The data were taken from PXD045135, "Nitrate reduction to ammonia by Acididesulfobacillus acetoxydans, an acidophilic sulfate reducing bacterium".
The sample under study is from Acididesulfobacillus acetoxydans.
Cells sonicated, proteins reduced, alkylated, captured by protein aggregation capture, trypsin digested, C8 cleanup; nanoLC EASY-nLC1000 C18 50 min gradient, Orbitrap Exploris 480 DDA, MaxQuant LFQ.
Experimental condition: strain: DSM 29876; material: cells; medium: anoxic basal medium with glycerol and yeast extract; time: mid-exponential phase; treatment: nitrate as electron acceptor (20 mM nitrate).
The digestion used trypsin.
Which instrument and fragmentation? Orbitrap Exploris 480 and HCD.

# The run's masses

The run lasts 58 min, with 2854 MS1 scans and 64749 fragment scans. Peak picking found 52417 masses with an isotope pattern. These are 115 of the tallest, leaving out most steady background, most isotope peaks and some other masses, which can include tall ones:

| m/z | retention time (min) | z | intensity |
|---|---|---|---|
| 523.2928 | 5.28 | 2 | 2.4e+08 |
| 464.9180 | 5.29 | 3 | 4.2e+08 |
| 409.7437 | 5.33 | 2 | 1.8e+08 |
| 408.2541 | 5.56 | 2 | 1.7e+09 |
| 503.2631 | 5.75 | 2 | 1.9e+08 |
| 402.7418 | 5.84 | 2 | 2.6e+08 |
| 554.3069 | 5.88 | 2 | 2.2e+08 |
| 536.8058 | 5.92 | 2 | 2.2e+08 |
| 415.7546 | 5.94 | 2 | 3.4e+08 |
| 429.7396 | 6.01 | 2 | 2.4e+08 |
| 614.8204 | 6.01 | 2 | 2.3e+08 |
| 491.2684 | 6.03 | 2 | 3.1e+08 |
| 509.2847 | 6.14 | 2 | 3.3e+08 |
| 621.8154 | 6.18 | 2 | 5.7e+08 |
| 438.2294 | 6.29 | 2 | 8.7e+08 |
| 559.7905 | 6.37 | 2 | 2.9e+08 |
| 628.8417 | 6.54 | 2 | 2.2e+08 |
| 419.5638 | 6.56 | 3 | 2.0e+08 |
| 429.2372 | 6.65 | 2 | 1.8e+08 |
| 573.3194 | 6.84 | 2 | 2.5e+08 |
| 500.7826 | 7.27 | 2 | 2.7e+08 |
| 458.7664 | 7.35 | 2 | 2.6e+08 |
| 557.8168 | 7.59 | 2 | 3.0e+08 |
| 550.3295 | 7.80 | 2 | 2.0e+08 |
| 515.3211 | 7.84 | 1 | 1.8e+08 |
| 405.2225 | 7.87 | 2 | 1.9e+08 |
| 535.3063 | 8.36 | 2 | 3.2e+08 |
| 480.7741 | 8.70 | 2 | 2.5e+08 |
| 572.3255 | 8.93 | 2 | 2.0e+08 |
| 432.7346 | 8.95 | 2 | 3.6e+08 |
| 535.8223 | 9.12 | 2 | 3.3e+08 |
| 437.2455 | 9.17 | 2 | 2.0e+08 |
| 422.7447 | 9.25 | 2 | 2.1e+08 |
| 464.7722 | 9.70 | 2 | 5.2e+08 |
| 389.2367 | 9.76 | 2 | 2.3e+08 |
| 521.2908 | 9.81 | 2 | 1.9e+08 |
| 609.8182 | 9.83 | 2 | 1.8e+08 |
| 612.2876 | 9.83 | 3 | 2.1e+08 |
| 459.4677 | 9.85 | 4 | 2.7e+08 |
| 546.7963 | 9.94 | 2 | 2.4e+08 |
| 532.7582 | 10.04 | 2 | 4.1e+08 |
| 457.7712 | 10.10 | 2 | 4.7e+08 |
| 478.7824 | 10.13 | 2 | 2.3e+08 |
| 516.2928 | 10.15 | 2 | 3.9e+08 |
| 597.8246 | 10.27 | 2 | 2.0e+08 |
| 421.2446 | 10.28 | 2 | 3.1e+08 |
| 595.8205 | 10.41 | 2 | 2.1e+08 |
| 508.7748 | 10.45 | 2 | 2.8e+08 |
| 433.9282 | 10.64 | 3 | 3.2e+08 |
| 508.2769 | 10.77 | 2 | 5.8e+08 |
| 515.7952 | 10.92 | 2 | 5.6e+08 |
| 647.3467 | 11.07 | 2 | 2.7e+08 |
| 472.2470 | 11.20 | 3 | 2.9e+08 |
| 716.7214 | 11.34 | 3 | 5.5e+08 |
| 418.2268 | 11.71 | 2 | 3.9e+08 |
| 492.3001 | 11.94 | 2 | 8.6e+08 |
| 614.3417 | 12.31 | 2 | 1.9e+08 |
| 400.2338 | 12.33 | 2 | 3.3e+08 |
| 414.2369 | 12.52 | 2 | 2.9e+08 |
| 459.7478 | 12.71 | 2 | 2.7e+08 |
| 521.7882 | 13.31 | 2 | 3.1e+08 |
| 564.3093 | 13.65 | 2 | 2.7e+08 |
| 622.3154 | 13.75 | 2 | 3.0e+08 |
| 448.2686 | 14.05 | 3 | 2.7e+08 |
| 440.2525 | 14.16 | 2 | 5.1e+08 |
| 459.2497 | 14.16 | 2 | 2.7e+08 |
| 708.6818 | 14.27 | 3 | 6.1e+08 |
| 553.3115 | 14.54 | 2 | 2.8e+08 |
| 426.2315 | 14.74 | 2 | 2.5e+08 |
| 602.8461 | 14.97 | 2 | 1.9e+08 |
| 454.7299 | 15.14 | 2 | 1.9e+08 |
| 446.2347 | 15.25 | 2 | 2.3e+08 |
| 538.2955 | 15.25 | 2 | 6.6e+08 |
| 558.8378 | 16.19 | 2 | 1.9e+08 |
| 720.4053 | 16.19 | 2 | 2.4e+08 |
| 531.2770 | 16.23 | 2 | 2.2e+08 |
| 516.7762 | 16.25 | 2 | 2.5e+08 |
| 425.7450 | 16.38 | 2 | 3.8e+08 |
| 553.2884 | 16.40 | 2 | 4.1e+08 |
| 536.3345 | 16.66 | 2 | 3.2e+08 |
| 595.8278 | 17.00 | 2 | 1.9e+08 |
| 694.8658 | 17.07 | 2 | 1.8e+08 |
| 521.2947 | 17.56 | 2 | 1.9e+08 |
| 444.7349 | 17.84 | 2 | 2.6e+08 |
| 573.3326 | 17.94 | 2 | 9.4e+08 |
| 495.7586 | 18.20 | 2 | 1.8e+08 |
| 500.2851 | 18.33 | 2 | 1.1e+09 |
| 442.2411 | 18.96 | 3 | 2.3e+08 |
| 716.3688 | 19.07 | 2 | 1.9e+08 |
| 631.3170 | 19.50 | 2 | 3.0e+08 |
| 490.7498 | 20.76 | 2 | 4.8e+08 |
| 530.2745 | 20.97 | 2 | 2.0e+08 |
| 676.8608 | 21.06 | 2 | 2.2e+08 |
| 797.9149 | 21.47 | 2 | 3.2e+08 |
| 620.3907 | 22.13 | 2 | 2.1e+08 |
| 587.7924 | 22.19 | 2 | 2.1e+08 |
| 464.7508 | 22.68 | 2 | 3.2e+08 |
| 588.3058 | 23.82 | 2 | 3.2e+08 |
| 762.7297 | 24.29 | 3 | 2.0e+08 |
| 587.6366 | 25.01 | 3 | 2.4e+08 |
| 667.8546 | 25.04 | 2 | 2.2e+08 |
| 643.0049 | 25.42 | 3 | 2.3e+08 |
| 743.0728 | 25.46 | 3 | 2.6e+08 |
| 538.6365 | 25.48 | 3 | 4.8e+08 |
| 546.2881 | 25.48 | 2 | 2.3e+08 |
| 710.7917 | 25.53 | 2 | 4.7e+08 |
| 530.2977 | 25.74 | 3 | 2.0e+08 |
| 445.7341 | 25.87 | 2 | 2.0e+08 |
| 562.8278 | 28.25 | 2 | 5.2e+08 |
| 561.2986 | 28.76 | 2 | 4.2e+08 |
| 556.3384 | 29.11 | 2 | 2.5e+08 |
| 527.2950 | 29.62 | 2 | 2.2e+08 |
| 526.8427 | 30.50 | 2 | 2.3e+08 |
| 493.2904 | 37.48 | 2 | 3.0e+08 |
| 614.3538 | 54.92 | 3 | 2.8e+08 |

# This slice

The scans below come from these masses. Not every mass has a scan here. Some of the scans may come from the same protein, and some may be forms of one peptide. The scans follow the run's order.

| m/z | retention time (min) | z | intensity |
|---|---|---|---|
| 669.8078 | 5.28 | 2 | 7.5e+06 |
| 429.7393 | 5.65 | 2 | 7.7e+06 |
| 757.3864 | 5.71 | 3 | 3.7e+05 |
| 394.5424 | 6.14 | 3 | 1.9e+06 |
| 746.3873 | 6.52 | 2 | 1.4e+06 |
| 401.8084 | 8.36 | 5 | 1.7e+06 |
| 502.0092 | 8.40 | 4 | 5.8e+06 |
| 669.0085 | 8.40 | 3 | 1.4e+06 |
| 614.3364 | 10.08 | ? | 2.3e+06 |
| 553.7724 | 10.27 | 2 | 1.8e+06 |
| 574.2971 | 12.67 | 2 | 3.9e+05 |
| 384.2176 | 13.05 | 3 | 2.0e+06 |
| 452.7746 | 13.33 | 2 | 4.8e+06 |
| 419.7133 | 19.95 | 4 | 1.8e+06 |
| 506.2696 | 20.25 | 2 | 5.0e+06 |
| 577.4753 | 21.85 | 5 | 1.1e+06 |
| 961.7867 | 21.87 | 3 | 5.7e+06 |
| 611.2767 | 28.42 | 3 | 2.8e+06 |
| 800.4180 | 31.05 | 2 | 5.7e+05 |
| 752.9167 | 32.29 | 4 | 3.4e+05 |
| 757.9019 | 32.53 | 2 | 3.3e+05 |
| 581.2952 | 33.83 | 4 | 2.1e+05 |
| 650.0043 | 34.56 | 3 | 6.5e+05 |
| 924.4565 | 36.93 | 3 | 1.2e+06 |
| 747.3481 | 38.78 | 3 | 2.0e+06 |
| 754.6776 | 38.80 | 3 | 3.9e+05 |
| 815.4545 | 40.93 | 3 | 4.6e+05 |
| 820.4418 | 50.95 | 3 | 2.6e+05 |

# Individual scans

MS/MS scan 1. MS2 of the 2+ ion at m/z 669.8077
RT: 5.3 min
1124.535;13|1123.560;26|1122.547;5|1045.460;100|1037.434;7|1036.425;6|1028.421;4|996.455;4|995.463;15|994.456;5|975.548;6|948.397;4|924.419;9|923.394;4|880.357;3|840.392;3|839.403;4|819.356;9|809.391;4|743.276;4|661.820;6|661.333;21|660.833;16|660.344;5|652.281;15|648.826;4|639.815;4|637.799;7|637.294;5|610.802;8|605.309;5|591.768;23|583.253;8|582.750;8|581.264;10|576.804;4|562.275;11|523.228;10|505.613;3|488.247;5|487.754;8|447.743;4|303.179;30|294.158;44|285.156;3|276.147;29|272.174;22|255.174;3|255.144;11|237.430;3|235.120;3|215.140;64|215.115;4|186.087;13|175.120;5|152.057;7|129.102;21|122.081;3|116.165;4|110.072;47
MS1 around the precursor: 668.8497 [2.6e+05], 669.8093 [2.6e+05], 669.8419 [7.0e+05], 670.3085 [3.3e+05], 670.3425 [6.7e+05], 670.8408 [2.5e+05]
Rank 1: GVHPETGENDQR
Posterior probability: 99%
What each peak is:
- 175.120: y1
- 303.179: y2
- 819.356: y7
- 948.397: y8
- 1045.460: y9
- 523.228: y9++
- 591.768: y10++
- 294.158: b3
- 1036.425: b10
- 582.750: b11++
- 1028.421: y9-NH3
- 583.253: y10-NH3++
- 276.147: b3-H2O
- 129.102: a2
- 235.120: int HP
- 110.072: imm H
- 1037.434: b10 isotope

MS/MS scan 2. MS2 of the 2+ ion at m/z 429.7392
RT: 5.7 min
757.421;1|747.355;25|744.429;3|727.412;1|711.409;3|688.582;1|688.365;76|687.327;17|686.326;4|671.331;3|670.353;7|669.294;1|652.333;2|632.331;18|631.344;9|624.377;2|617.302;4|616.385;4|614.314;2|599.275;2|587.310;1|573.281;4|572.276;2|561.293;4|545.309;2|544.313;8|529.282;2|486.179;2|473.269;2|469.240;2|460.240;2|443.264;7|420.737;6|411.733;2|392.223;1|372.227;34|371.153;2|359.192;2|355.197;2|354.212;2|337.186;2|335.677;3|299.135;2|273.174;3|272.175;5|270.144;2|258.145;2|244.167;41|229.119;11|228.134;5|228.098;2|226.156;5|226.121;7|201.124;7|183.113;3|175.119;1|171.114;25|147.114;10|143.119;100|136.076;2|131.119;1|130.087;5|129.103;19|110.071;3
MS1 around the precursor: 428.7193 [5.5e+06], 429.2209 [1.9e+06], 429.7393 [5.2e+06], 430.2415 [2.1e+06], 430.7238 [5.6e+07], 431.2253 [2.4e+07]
Rank 1: GLGSTAPQK
Posterior probability: 98%
What each peak is:
- 147.114: y1
- 372.227: y3
- 443.264: y4
- 544.313: y5
- 631.344: y6
- 688.365: y7
- 171.114: b2
- 228.134: b3
- 129.103: y1-H2O
- 130.087: y1-NH3
- 258.145: y2-NH3
- 355.197: y3-NH3
- 614.314: y6-NH3
- 670.353: y7-H2O
- 335.677: y7-H2O++
- 392.223: y8-H2O++
- 469.240: b6-H2O
- 143.119: a2
- 420.737: parent-H2O++
- 226.121: int PQ
- 270.144: int TAP
Probably mixed in: IDATTDPK (2+, m/z 430.72): b2 229.119, y2 244.167, y3 359.192, y4 460.240, y5 561.293, y6 632.331, y7 747.355

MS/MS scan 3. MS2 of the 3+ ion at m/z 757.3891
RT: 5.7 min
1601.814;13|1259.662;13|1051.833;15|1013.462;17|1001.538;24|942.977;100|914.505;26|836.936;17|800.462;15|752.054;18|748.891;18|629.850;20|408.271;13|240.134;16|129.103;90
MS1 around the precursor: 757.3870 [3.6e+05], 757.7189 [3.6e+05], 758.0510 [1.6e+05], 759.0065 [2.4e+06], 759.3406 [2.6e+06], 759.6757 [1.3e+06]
Rank 1: AGEKPDGTAADKQSGGPAEKISR
Posterior probability: 90%
What each peak is:
- 800.462: y7
- 914.505: y9
- 1001.538: y10
- 836.936: y17++
- 942.977: y19++
- 1013.462: b11
- 748.891: y15-H2O++

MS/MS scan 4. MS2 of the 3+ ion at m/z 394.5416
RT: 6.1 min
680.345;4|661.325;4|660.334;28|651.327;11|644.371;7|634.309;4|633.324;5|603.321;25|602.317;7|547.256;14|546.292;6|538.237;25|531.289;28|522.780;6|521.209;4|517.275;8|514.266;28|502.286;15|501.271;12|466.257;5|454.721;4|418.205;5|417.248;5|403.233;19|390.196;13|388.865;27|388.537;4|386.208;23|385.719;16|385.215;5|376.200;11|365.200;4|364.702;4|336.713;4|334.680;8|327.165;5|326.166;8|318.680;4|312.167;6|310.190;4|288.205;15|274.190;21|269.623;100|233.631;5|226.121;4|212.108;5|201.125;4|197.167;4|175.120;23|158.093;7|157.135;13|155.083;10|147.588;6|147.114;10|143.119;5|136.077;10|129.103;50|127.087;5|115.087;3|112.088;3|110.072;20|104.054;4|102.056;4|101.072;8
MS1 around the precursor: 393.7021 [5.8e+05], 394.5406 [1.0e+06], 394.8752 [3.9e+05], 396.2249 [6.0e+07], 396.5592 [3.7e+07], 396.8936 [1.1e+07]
Rank 1: HREDIQEVR
Posterior probability: 99%
What each peak is:
- 175.120: y1
- 274.190: y2
- 403.233: y3
- 531.289: y4
- 644.371: y5
- 522.780: y8++
- 147.588: b2++
- 212.108: b3++
- 538.237: b4
- 269.623: b4++
- 651.327: b5
- 326.166: b5++
- 390.196: b6++
- 454.721: b7++
- 158.093: y1-NH3
- 386.208: y3-NH3
- 514.266: y4-NH3
- 521.209: b4-NH3
- 388.537: parent-H2O+++
- 388.865: parent-NH3+++
- 101.072: imm Q
- 102.056: imm E
- 110.072: imm H
- 112.088: imm R-NH3

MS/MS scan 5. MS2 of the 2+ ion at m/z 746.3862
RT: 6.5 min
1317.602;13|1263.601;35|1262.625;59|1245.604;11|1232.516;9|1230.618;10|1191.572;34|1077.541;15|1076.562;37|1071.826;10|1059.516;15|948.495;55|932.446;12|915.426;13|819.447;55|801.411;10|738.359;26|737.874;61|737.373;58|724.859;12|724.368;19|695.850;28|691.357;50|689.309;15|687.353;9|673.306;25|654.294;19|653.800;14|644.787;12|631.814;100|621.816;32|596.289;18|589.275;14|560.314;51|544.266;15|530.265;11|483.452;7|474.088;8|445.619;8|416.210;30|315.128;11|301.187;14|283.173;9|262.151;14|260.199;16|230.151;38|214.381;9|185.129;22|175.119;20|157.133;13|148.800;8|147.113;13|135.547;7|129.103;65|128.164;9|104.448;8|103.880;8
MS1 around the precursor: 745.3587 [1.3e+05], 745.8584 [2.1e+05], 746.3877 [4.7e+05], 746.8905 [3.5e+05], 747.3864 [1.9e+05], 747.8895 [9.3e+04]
Rank 1: TKADQEKMGGALSR
Posterior probability: 99%
What each peak is:
- 175.119: y1
- 262.151: y2
- 560.314: y6
- 691.357: y7
- 819.447: y8
- 948.495: y9
- 1076.562: y10
- 1191.572: y11
- 596.289: y11++
- 1262.625: y12
- 631.814: y12++
- 695.850: y13++
- 230.151: b2
- 301.187: b3
- 416.210: b4
- 544.266: b5
- 673.306: b6
- 801.411: b7
- 932.446: b8
- 1230.618: b12
- 1059.516: y10-NH3
- 530.265: y10-NH3++
- 1245.604: y12-NH3
- 687.353: y13-NH3++
- 283.173: b3-H2O
- 915.426: b8-NH3
- 737.373: parent-H2O++
- 737.874: parent-NH3++
- 157.133: int AL-CO
- 185.129: int AL
- 315.128: int ADQ

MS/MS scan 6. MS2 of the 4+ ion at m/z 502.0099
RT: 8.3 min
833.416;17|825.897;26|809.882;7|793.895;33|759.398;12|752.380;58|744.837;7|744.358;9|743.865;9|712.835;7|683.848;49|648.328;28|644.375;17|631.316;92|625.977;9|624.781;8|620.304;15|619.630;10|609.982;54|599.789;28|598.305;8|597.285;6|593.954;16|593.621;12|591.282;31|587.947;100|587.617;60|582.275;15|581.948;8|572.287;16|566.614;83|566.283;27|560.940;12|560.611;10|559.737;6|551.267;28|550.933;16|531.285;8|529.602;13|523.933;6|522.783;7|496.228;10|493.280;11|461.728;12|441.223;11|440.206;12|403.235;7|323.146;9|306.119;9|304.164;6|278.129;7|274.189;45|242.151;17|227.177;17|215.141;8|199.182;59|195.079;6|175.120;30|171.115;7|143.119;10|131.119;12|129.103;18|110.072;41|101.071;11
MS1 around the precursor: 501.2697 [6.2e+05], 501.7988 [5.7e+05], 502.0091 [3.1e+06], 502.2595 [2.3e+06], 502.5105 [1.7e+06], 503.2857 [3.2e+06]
Compared with scan 4, the neutral mass is about 823.41 Da heavier. Recurring here: that scan's y1, y2, y3, y4, y5 and y8++.
Rank 1: ILQM[Oxidation]HANHREDIQEVR
Posterior probability: 99%
What each peak is:
- 175.120: y1
- 274.189: y2
- 403.235: y3
- 531.285: y4
- 644.375: y5
- 759.398: y6
- 522.783: y8++
- 648.328: y10++
- 683.848: y11++
- 752.380: y12++
- 825.897: y13++
- 550.933: y13+++
- 593.621: y14+++
- 631.316: y15+++
- 227.177: b2
- 743.865: y12-NH3++
- 793.895: y13-CH4SO++
- 199.182: a2
- 323.146: int HAN
- 101.071: imm Q
- 110.072: imm H
- 551.267: y13+++ isotope
- 593.954: y14+++ isotope

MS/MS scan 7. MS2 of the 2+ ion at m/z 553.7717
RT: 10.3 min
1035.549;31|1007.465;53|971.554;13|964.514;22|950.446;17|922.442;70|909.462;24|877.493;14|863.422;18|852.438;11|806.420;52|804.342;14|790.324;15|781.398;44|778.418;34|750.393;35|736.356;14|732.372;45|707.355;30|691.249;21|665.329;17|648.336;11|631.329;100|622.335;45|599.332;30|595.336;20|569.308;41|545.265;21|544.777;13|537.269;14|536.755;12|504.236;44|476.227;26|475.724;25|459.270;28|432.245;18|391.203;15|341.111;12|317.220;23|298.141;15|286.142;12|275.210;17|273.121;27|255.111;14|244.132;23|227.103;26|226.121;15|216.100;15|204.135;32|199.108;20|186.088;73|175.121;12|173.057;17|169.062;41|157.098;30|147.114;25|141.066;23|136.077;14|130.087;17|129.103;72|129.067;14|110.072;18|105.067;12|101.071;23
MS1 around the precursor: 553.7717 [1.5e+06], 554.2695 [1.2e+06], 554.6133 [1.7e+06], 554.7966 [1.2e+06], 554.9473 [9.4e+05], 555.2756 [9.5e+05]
Rank 1: VGSMYHDIGK
Posterior probability: 99%
What each peak is:
- 147.114: y1
- 204.135: y2
- 317.220: y3
- 432.245: y4
- 569.308: y5
- 732.372: y6
- 863.422: y7
- 950.446: y8
- 475.724: y8++
- 1007.465: y9
- 504.236: y9++
- 157.098: b2
- 244.132: b3
- 790.324: b7
- 130.087: y1-NH3
- 226.121: b3-H2O
- 129.103: a2
- 545.265: parent-NH3++
- 286.142: int DIG
- 110.072: imm H
- 136.077: imm Y
- 476.227: y8++ isotope
Probably mixed in: ANSQPEASVLQM[Oxidation]DKK (3+, m/z 554.61): b2 186.088, b3 273.121, y2 275.210, y4 537.269, y5 665.329, y6 778.418, y8 964.514, y9 1035.549

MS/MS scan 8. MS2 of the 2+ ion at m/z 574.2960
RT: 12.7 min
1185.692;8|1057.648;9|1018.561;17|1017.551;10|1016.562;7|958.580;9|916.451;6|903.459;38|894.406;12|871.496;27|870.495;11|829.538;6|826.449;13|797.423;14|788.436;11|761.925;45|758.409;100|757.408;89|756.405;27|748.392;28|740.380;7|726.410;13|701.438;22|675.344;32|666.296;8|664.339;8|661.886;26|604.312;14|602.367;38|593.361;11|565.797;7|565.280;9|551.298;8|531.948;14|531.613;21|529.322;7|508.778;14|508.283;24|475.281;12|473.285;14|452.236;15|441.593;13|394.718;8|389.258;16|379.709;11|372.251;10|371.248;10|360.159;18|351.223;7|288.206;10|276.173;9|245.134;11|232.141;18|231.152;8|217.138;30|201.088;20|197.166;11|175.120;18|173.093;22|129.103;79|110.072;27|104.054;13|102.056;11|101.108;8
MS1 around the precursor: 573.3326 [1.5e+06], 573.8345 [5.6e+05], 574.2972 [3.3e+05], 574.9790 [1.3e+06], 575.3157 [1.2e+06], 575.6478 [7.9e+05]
Rank 1: MLDLAEKDGR
Posterior probability: 99%
What each peak is:
- 175.120: y1
- 232.141: y2
- 604.312: y5
- 675.344: y6
- 788.436: y7
- 394.718: y7++
- 903.459: y8
- 452.236: y8++
- 1016.562: y9
- 508.778: y9++
- 245.134: b2
- 360.159: b3
- 916.451: b8
- 217.138: a2
- 565.280: parent-H2O++
- 101.108: imm K
- 102.056: imm E
- 104.054: imm M
Probably mixed in: AEAEHQVEKVGKELR (3+, m/z 574.98): b2 201.088, y2 288.206, y5 602.367, y6 701.438, b8 894.406, y8 958.580, y9 1057.648

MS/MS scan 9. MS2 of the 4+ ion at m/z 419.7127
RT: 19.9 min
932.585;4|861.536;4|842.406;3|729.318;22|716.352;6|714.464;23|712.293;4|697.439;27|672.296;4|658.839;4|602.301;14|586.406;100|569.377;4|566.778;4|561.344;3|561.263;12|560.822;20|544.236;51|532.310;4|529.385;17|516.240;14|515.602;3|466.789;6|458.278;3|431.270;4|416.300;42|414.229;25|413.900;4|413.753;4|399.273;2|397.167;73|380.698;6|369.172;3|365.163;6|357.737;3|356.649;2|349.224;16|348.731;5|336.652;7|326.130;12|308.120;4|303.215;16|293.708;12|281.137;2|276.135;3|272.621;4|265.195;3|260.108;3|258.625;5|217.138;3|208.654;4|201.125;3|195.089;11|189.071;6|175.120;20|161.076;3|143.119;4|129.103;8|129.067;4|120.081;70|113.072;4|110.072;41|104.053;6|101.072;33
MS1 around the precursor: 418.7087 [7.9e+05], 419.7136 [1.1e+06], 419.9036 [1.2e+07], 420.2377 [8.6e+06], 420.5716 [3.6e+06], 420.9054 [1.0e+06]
Relative to scan 8, this peptide measures about 528.24 Da heavier. Shared peaks include that scan's y1. Shifted by that mass, divided by the ion's charge: scan 8's y7++ to 658.839 (y11++ here), y8++ to 716.352 (y12++ here).
Rank 1: MLDLAEKDGRDWAR
Posterior probability: 90%
What each peak is:
- 175.120: y1
- 380.698: y6++
- 566.778: y9++
- 602.301: y10++
- 658.839: y11++
- 716.352: y12++
- 515.602: y13+++
- 414.229: y3-H2O
- 217.138: a2
- 104.053: imm M
Probably mixed in: HGMAFQGLLKR (3+, m/z 419.90): b2 195.089, y2 303.215, b3 326.130, b4 397.167, y3 416.300, y4 529.385, b5 544.236, y5 586.406, b6 672.296, y6 714.464, b7 729.318, b8 842.406, y7 861.536

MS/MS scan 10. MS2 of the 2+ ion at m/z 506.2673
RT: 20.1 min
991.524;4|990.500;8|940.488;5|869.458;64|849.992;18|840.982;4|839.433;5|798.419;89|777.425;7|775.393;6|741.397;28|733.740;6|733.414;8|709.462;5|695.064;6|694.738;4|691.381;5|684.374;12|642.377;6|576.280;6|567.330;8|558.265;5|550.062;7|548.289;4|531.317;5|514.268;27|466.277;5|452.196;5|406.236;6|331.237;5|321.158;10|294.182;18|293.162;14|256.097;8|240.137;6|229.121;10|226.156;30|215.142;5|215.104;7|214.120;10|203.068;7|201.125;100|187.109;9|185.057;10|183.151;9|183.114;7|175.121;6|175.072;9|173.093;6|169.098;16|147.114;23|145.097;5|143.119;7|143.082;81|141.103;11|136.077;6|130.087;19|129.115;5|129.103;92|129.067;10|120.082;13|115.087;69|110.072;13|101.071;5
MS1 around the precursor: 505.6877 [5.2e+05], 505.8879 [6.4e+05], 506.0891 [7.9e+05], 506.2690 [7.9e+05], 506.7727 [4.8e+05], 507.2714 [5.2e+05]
Rank 1: AAAGGGLGYFK
Posterior probability: 99%
What each peak is:
- 147.114: y1
- 294.182: y2
- 514.268: y4
- 684.374: y6
- 741.397: y7
- 798.419: y8
- 869.458: y9
- 940.488: y10
- 143.082: b2
- 214.120: b3
- 129.103: y1-H2O
- 130.087: y1-NH3
- 115.087: a2
- 101.071: int AG-CO
- 129.067: int AG
- 120.082: imm F
- 136.077: imm Y

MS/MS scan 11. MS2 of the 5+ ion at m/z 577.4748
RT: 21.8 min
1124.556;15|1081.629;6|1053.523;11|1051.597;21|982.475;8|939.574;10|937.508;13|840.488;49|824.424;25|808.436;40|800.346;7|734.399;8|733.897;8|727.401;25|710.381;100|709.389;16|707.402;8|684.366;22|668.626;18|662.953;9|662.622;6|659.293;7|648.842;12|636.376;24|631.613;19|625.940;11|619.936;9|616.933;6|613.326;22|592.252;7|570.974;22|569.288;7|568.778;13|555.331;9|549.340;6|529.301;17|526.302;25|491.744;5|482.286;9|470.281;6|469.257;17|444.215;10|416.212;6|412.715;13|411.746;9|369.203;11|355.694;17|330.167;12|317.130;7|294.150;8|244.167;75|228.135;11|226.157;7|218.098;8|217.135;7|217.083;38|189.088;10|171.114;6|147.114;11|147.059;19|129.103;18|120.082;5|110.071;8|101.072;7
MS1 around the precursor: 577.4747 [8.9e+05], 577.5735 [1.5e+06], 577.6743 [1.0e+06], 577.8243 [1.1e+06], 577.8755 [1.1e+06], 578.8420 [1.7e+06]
Rank 1: GVHPETGENDQRHSDDTQPFSALAFK
Posterior probability: 90%
What each peak is:
- 147.114: y1
- 549.340: y5
- 636.376: y6
- 294.150: b3
- 592.252: b16+++
- 625.940: b17+++
- 668.626: b18+++
- 129.103: a2
- 101.072: imm Q
- 110.071: imm H
- 120.082: imm F

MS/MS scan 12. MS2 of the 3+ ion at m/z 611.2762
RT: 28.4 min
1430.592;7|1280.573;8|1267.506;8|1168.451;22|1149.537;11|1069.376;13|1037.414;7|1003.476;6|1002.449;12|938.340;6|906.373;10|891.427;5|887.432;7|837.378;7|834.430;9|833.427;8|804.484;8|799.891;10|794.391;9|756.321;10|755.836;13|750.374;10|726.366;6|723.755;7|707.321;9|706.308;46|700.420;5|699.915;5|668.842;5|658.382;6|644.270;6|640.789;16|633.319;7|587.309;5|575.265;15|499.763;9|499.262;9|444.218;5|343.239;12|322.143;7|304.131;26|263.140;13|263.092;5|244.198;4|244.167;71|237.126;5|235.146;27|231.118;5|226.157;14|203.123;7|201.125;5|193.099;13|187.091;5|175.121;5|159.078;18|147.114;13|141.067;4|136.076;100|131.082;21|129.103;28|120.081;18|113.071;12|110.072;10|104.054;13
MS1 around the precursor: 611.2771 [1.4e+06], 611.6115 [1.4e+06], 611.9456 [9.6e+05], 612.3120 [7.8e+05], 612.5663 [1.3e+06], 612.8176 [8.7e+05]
Rank 1: GTYVMMFDHYEDVPK
Posterior probability: 99%
What each peak is:
- 147.114: y1
- 244.167: y2
- 343.239: y3
- 587.309: y5
- 750.374: y6
- 887.432: y7
- 444.218: y7++
- 1002.449: y8
- 1149.537: y9
- 575.265: y9++
- 1280.573: y10
- 640.789: y10++
- 706.308: y11++
- 755.836: y12++
- 837.378: y13++
- 159.078: b2
- 322.143: b3
- 129.103: y1-H2O
- 226.157: y2-H2O
- 141.067: b2-H2O
- 304.131: b3-H2O
- 131.082: a2
- 203.123: int VM-CO
- 231.118: int VM
- 235.146: int YV-CO
- 263.092: int MM
- 263.140: int YV
- 104.054: imm M
- 110.072: imm H
- 120.081: imm F
- 136.076: imm Y

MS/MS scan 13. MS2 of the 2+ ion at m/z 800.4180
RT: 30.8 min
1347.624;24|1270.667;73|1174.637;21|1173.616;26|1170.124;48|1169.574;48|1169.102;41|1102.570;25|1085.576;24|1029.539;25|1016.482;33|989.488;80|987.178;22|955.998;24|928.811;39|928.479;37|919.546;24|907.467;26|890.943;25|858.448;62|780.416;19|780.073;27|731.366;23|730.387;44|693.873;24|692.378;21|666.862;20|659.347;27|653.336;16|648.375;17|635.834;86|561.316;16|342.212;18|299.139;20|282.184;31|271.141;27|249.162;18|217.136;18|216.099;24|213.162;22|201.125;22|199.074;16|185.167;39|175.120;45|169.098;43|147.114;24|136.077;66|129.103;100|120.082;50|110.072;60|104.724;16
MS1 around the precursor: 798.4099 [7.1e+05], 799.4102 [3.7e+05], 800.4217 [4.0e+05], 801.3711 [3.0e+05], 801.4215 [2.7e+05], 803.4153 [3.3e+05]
Rank 1: ESLPALMQAAEVQGR
Posterior probability: 99%
What each peak is:
- 175.120: y1
- 659.347: y6
- 730.387: y7
- 858.448: y8
- 989.488: y9
- 1102.570: y10
- 1173.616: y11
- 1270.667: y12
- 635.834: y12++
- 692.378: y13++
- 199.074: b2-H2O
- 271.141: int QAA
- 282.184: int LPA

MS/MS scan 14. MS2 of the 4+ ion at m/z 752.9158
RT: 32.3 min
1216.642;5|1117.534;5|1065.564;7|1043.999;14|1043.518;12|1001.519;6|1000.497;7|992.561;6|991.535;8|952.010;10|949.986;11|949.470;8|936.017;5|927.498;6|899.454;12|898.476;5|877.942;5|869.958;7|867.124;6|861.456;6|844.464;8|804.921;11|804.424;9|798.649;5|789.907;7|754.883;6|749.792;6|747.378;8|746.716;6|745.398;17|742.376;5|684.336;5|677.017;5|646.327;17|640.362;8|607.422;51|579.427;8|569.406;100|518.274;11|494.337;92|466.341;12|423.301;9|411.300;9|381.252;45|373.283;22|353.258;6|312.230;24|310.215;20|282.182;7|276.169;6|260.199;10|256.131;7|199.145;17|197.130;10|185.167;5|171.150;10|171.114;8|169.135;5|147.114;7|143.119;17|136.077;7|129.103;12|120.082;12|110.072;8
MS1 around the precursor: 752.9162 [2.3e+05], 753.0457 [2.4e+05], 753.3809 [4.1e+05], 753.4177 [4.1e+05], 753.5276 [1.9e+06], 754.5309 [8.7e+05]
Rank 1: VVLVPANSVLNIRNDQGEVFVVQNGTAR
Posterior probability: 90%
What each peak is:
- 518.274: y5
- 646.327: y6
- 745.398: y7
- 844.464: y8
- 991.535: y9
- 952.010: y17++
- 1065.564: y19++
- 199.145: b2
- 312.230: b3
- 411.300: b4
- 1000.497: y18-NH3++
- 171.150: a2
- 120.082: imm F

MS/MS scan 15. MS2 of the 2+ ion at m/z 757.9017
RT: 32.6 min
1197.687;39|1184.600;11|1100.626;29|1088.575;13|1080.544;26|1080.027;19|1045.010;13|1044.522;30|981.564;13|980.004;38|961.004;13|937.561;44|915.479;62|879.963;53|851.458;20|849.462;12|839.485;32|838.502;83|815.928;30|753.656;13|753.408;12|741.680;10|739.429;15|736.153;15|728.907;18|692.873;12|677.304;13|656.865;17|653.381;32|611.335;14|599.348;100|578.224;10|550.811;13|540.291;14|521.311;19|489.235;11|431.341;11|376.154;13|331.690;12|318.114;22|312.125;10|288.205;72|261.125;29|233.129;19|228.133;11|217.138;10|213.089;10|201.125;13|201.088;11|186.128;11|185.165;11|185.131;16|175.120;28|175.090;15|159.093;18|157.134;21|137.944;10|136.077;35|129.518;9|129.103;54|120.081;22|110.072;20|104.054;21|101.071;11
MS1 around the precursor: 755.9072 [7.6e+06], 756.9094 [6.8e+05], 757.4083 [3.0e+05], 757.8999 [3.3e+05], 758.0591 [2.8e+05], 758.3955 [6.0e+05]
Rank 1: MADPYVGKLAFFR
Posterior probability: 99%
What each peak is:
- 175.120: y1
- 540.291: y4
- 653.381: y5
- 838.502: y7
- 937.561: y8
- 1100.626: y9
- 550.811: y9++
- 1197.687: y10
- 599.348: y10++
- 656.865: y11++
- 318.114: b3
- 578.224: b5
- 677.304: b6
- 175.090: a2
- 376.154: int DPY
- 104.054: imm M
- 120.081: imm F
- 136.077: imm Y

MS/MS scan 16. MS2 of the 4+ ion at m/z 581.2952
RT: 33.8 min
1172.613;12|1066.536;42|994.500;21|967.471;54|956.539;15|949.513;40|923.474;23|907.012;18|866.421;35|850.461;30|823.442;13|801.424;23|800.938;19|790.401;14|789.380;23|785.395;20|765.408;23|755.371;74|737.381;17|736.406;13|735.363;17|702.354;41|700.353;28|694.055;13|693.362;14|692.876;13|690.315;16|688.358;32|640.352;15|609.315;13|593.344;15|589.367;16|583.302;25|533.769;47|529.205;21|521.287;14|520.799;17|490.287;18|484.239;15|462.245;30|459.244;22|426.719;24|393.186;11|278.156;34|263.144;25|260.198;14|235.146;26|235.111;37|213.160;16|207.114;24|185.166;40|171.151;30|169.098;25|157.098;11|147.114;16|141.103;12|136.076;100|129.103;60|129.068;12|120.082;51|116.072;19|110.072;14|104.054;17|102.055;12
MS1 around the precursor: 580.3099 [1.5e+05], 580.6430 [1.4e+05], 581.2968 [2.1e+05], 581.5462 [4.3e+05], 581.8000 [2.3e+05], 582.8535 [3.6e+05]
Rank 1: LIHEFDPAAYVVTMDVKDMK
Posterior probability: 99%
What each peak is:
- 147.114: y1
- 278.156: y2
- 393.186: y3
- 521.287: y4
- 735.363: y6
- 866.421: y7
- 967.471: y8
- 484.239: y8++
- 1066.536: y9
- 533.769: y9++
- 583.302: y10++
- 700.353: y12++
- 640.352: b5
- 755.371: b6
- 426.719: b7++
- 923.474: b8
- 462.245: b8++
- 994.500: b9
- 129.103: y1-H2O
- 737.381: b6-H2O
- 785.395: b14-H2O++
- 141.103: int PA-CO
- 169.098: int PA
- 207.114: int AY-CO
- 235.111: int AY
- 529.205: int HEFD
- 102.055: imm E
- 104.054: imm M
- 110.072: imm H
- 120.082: imm F
- 136.076: imm Y

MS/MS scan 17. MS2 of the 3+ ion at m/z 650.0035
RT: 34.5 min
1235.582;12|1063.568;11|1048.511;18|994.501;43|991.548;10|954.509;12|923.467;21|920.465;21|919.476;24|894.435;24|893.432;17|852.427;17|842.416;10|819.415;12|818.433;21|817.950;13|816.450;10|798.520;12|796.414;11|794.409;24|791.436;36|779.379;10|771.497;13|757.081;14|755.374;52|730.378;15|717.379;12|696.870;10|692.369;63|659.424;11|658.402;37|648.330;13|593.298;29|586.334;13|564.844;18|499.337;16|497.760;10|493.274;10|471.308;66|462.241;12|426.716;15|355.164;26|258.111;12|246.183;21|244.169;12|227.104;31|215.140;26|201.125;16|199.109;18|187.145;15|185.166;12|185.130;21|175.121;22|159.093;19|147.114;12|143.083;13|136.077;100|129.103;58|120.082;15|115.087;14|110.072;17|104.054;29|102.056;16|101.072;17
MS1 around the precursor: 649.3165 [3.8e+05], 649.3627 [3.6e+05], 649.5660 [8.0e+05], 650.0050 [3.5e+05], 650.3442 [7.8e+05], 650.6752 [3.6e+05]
Relative to scan 16, this peptide measures about 374.16 Da lighter. Recurring here: that scan's b6, b7++, b8, b8++, b9 and y1. Shifted by that mass: scan 16's y8 to 593.298 (y5 here), y9 to 692.369 (y6 here).
Rank 1: LIHEFDPAAYVVTMDVK
Posterior probability: 99%
What each peak is:
- 147.114: y1
- 246.183: y2
- 593.298: y5
- 692.369: y6
- 791.436: y7
- 954.509: y8
- 493.274: b4
- 755.374: b6
- 852.427: b7
- 426.716: b7++
- 923.467: b8
- 462.241: b8++
- 994.501: b9
- 497.760: b9++
- 794.409: b14++
- 129.103: y1-H2O
- 355.164: int DPAA
- 102.056: imm E
- 104.054: imm M
- 110.072: imm H
- 120.082: imm F
- 136.077: imm Y
Probably mixed in: YKGLGEMNPEQLWETTMDPAKR (4+, m/z 649.32): y1 175.121, y4 471.308, y5 586.334, y6 717.379, b7 779.379, y8 919.476, y9 1048.511

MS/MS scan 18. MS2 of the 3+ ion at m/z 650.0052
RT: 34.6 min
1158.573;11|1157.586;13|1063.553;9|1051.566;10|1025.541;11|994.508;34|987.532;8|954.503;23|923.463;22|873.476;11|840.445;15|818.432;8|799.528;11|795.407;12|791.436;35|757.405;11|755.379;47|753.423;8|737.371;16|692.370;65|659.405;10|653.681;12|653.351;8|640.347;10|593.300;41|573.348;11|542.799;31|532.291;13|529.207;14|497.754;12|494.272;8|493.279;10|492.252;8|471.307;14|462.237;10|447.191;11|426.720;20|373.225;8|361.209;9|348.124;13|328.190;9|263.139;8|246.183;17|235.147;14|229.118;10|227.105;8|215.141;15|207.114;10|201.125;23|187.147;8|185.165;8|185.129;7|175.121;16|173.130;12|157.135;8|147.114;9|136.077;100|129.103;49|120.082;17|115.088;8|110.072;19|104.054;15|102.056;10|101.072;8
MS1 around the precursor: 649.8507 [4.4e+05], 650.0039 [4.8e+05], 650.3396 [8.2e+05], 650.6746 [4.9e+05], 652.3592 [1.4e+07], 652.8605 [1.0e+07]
Same precursor as scan 17 and at about the same time. The peaks in common include that scan's b9, b9++, y1, y2, y5, y6, y7 and y8.
Rank 1: LIHEFDPAAYVVTMDVK
Posterior probability: 99%
What each peak is:
- 147.114: y1
- 246.183: y2
- 361.209: y3
- 492.252: y4
- 593.300: y5
- 692.370: y6
- 791.436: y7
- 954.503: y8
- 1025.541: y9
- 493.279: b4
- 640.347: b5
- 755.379: b6
- 426.720: b7++
- 923.463: b8
- 462.237: b8++
- 994.508: b9
- 497.754: b9++
- 1157.586: b10
- 129.103: y1-H2O
- 737.371: b6-H2O
- 173.130: int VT-CO
- 201.125: int VT
- 235.147: int YV-CO
- 263.139: int YV
- 348.124: int TMD
- 447.191: int VTMD
- 529.207: int HEFD
- 102.056: imm E
- 104.054: imm M
- 110.072: imm H
- 120.082: imm F
- 136.077: imm Y

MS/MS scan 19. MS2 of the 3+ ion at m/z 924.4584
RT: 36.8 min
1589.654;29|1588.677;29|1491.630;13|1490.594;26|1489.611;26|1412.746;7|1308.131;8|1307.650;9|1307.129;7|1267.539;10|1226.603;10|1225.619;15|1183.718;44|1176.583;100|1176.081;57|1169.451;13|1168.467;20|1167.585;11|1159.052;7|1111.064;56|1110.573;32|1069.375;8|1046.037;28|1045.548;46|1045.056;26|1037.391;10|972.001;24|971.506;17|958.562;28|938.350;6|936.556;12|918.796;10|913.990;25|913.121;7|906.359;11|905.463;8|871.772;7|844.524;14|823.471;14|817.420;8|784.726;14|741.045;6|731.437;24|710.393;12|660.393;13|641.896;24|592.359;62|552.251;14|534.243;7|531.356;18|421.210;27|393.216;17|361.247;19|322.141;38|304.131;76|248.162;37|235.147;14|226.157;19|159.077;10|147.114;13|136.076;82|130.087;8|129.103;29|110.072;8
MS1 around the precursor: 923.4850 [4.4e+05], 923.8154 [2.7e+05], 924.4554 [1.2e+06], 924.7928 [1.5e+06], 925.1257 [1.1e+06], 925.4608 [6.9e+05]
Compared with scan 12, the neutral mass is about 939.55 Da heavier. Recurring here: that scan's b2, b3 and y1. Moved by the same mass, divided by the ion's charge: scan 12's y2 to 1183.718 (y11 here), y7++ to 913.990 (y16++ here), y10++ to 1110.573 (y19++ here), y11++ to 1176.081 (y20++ here), y12++ to 1225.619 (y21++ here).
Rank 1: GTYVMMFDHYEDVPKNIAEGIITK
Posterior probability: 99%
What each peak is:
- 147.114: y1
- 248.162: y2
- 361.247: y3
- 531.356: y5
- 660.393: y6
- 731.437: y7
- 844.524: y8
- 958.562: y9
- 1183.718: y11
- 592.359: y11++
- 641.896: y12++
- 913.990: y16++
- 971.506: y17++
- 1110.573: y19++
- 1176.081: y20++
- 1225.619: y21++
- 871.772: y22+++
- 159.077: b2
- 322.141: b3
- 421.210: b4
- 552.251: b5
- 129.103: y1-H2O
- 130.087: y1-NH3
- 304.131: b3-H2O
- 534.243: b5-H2O
- 393.216: a4
- 226.157: int PK
- 110.072: imm H
- 136.076: imm Y
- 972.001: y17++ isotope
- 1176.583: y20++ isotope

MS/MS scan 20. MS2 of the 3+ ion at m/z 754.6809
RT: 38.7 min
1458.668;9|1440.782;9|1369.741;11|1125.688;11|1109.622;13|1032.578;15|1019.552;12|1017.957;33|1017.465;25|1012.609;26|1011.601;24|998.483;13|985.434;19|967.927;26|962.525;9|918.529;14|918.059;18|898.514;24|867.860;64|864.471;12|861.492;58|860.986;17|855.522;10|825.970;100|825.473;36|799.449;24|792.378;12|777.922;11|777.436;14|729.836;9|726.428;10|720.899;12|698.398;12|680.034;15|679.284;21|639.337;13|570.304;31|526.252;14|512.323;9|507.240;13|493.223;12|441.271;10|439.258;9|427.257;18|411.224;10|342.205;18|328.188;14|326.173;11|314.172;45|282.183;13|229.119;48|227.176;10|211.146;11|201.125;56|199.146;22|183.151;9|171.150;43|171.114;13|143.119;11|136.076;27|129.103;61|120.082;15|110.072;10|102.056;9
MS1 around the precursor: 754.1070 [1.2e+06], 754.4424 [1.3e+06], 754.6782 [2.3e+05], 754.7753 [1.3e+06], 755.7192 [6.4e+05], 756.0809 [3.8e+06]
Rank 1: VEVTVPEEYMGDVIGDMNSR with a sodium ion in place of a proton (+21.982 Da); the site is not settled
Posterior probability: 40%
What each peak is:
- 507.240: y4
- 679.284: y6
- 792.378: y7
- 867.860: y15++
- 967.927: y17++
- 1017.465: y18++
- 229.119: b2
- 328.188: b3
- 411.224: b4-H2O
- 201.125: a2
- 102.056: imm E
- 136.076: imm Y

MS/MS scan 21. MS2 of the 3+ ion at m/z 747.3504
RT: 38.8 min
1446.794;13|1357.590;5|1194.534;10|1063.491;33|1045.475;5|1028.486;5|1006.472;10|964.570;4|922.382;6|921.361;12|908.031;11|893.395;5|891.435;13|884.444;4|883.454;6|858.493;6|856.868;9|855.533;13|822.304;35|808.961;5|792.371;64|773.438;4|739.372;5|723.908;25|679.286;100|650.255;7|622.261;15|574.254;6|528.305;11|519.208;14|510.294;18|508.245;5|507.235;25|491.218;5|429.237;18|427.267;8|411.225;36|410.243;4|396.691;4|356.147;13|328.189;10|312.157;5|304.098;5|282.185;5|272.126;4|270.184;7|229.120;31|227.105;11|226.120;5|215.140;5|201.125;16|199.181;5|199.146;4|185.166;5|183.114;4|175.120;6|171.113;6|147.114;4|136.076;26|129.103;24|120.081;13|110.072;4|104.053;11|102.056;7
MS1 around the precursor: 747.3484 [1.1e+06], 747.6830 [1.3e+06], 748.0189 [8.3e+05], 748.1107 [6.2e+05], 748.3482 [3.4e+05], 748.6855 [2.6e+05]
Rank 1: VEVTVPEEYMGDVIGDMNSR
Posterior probability: 99%
What each peak is:
- 175.120: y1
- 507.235: y4
- 622.261: y5
- 679.286: y6
- 792.371: y7
- 396.691: y7++
- 891.435: y8
- 1006.472: y9
- 1063.491: y10
- 1194.534: y11
- 1357.590: y12
- 856.868: y15++
- 229.120: b2
- 328.189: b3
- 429.237: b4
- 528.305: b5
- 883.454: b8
- 1045.475: y10-H2O
- 411.225: b4-H2O
- 510.294: b5-H2O
- 1028.486: b9-H2O
- 201.125: a2
- 171.113: int IG
- 227.105: int PE
- 270.184: int VIG
- 272.126: int GDV
- 304.098: int MGD
- 356.147: int PEE
- 519.208: int PEEY
- 650.255: int PEEYM
- 102.056: imm E
- 104.053: imm M
- 136.076: imm Y

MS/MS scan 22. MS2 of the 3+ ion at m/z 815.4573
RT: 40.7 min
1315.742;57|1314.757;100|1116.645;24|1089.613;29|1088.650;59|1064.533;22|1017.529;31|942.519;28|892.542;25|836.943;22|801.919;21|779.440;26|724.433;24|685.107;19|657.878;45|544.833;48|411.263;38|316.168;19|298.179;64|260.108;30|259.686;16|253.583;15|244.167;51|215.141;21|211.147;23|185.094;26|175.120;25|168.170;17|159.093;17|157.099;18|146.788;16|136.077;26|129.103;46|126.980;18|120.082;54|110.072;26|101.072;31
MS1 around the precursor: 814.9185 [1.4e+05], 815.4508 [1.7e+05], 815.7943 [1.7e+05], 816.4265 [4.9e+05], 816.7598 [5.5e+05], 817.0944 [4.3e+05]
Rank 1: SPIILEAMQFPEPVIHVAVEPK
Posterior probability: 90%
What each peak is:
- 244.167: y2
- 779.440: y7
- 892.542: y8
- 1088.650: y10
- 544.833: y10++
- 1314.757: y12
- 657.878: y12++
- 1017.529: y18++
- 185.094: b2
- 298.179: b3
- 411.263: b4
- 724.433: b7
- 129.103: y1-H2O
- 942.519: b17-H2O++
- 157.099: a2
- 211.147: int PI
- 260.108: int MQ
- 101.072: imm Q
- 110.072: imm H
- 120.082: imm F

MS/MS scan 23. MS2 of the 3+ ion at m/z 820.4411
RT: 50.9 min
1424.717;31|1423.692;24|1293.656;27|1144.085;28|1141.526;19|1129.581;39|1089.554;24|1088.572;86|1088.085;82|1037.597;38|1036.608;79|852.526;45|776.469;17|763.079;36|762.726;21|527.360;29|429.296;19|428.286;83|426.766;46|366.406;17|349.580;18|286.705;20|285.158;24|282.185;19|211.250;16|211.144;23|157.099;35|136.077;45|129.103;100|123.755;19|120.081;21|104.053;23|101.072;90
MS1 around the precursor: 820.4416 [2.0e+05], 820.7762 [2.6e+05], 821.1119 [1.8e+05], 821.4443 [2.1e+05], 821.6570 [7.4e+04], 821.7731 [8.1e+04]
Rank 1: GVQPLLDAVVDYMPSPLDVPAIK with a sodium ion in place of a proton (+21.982 Da) (unlocalised)
Posterior probability: 40%
What each peak is:
- 428.286: y4
- 527.360: y5
- 852.526: y8
- 426.766: y8++
- 1036.608: y10
- 1088.085: y20++
- 157.099: b2
- 285.158: b3
- 1129.581: b11
- 1423.692: b13
- 129.103: a2
- 211.144: int PL
- 282.185: int PAI
- 101.072: imm Q
- 104.053: imm M
- 136.077: imm Y

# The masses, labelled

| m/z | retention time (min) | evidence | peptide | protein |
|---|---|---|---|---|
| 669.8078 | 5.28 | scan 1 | GVHPETGENDQR | fusA |
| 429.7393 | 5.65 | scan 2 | GLGSTAPQK | MazG nucleotide pyrophosphohydrolase domain protein (A0A8S0W6J5) |
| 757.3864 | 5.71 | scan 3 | AGEKPDGTAADKQSGGPAEKISR | HD/PDEase domain protein (A0A8S0VYY6) |
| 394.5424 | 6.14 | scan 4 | HREDIQEVR | fusA |
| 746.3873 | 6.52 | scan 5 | TKADQEKMGGALSR | fusA |
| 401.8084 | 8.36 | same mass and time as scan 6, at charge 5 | ILQM[Oxidation]HANHREDIQEVR | fusA |
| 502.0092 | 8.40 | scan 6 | ILQM[Oxidation]HANHREDIQEVR | fusA |
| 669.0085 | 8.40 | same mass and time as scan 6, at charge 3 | ILQM[Oxidation]HANHREDIQEVR | fusA |
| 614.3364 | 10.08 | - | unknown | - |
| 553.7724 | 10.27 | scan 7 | VGSMYHDIGK | HD/PDEase domain protein (A0A8S0VYY6) |
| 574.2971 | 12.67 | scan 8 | MLDLAEKDGR | MazG nucleotide pyrophosphohydrolase domain protein (A0A8S0W6J5) |
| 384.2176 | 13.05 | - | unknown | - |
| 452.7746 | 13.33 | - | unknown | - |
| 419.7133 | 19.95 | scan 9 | MLDLAEKDGRDWAR | MazG nucleotide pyrophosphohydrolase domain protein (A0A8S0W6J5) |
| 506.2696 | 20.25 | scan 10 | AAAGGGLGYFK | MazG nucleotide pyrophosphohydrolase domain protein (A0A8S0W6J5) |
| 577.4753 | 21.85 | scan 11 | GVHPETGENDQRHSDDTQPFSALAFK | fusA |
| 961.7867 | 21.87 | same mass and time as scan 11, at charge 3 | GVHPETGENDQRHSDDTQPFSALAFK | fusA |
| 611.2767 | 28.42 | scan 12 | GTYVMMFDHYEDVPK | fusA |
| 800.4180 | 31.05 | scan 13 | ESLPALMQAAEVQGR | MazG nucleotide pyrophosphohydrolase domain protein (A0A8S0W6J5) |
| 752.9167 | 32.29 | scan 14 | VVLVPANSVLNIRNDQGEVFVVQNGTAR | Efflux transporter, RND family, MFP subunit (A0A8S0WDV8) |
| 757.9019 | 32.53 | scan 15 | MADPYVGKLAFFR | fusA |
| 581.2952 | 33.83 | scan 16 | LIHEFDPAAYVVTMDVKDMK | Uncharacterized protein conserved in bacteria (DUF2179) (A0A8S0WAC4) |
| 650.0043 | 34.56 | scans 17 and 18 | LIHEFDPAAYVVTMDVK | Uncharacterized protein conserved in bacteria (DUF2179) (A0A8S0WAC4) |
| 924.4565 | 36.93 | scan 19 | GTYVMMFDHYEDVPKNIAEGIITK | fusA |
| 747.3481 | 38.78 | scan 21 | VEVTVPEEYMGDVIGDMNSR | fusA |
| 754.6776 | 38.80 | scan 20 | VEVTVPEEYMGDVIGDMNSR with a sodium ion in place of a proton (+21.982 Da) (unlocalised) (only a guess) | fusA, if the peptide is right |
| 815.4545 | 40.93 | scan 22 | SPIILEAMQFPEPVIHVAVEPK | fusA |
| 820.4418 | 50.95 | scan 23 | GVQPLLDAVVDYMPSPLDVPAIK with a sodium ion in place of a proton (+21.982 Da) (unlocalised) (only a guess) | fusA, if the peptide is right |

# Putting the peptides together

- Scans 1, 4, 5, 6, 11, 12, 15, 19, 21 and 22: 10 peptides of Elongation factor G (fusA, A0A8S0W1Y7). These scans cover residues 289-314, 316-328, 354-369, 393-428, 606-625 and 665-688 of its 692 residues. Scans 20 and 23 may belong here too.
- Scans 2, 8, 9, 10 and 13: 5 peptides of MazG nucleotide pyrophosphohydrolase domain protein (DEACI_0533, A0A8S0W6J5). These scans cover residues 190-198, 347-357, 360-374 and 449-462 of its 487 residues.
- Scans 3 and 7: 2 peptides of HD/PDEase domain protein (DEACI_1275, A0A8S0VYY6). These scans cover residues 517-526 and 737-759 of its 772 residues.
- Scans 16, 17 and 18: 2 peptides of Uncharacterized protein conserved in bacteria (DUF2179) (DEACI_4152, A0A8S0WAC4). These scans cover residues 146-165 of its 165 residues.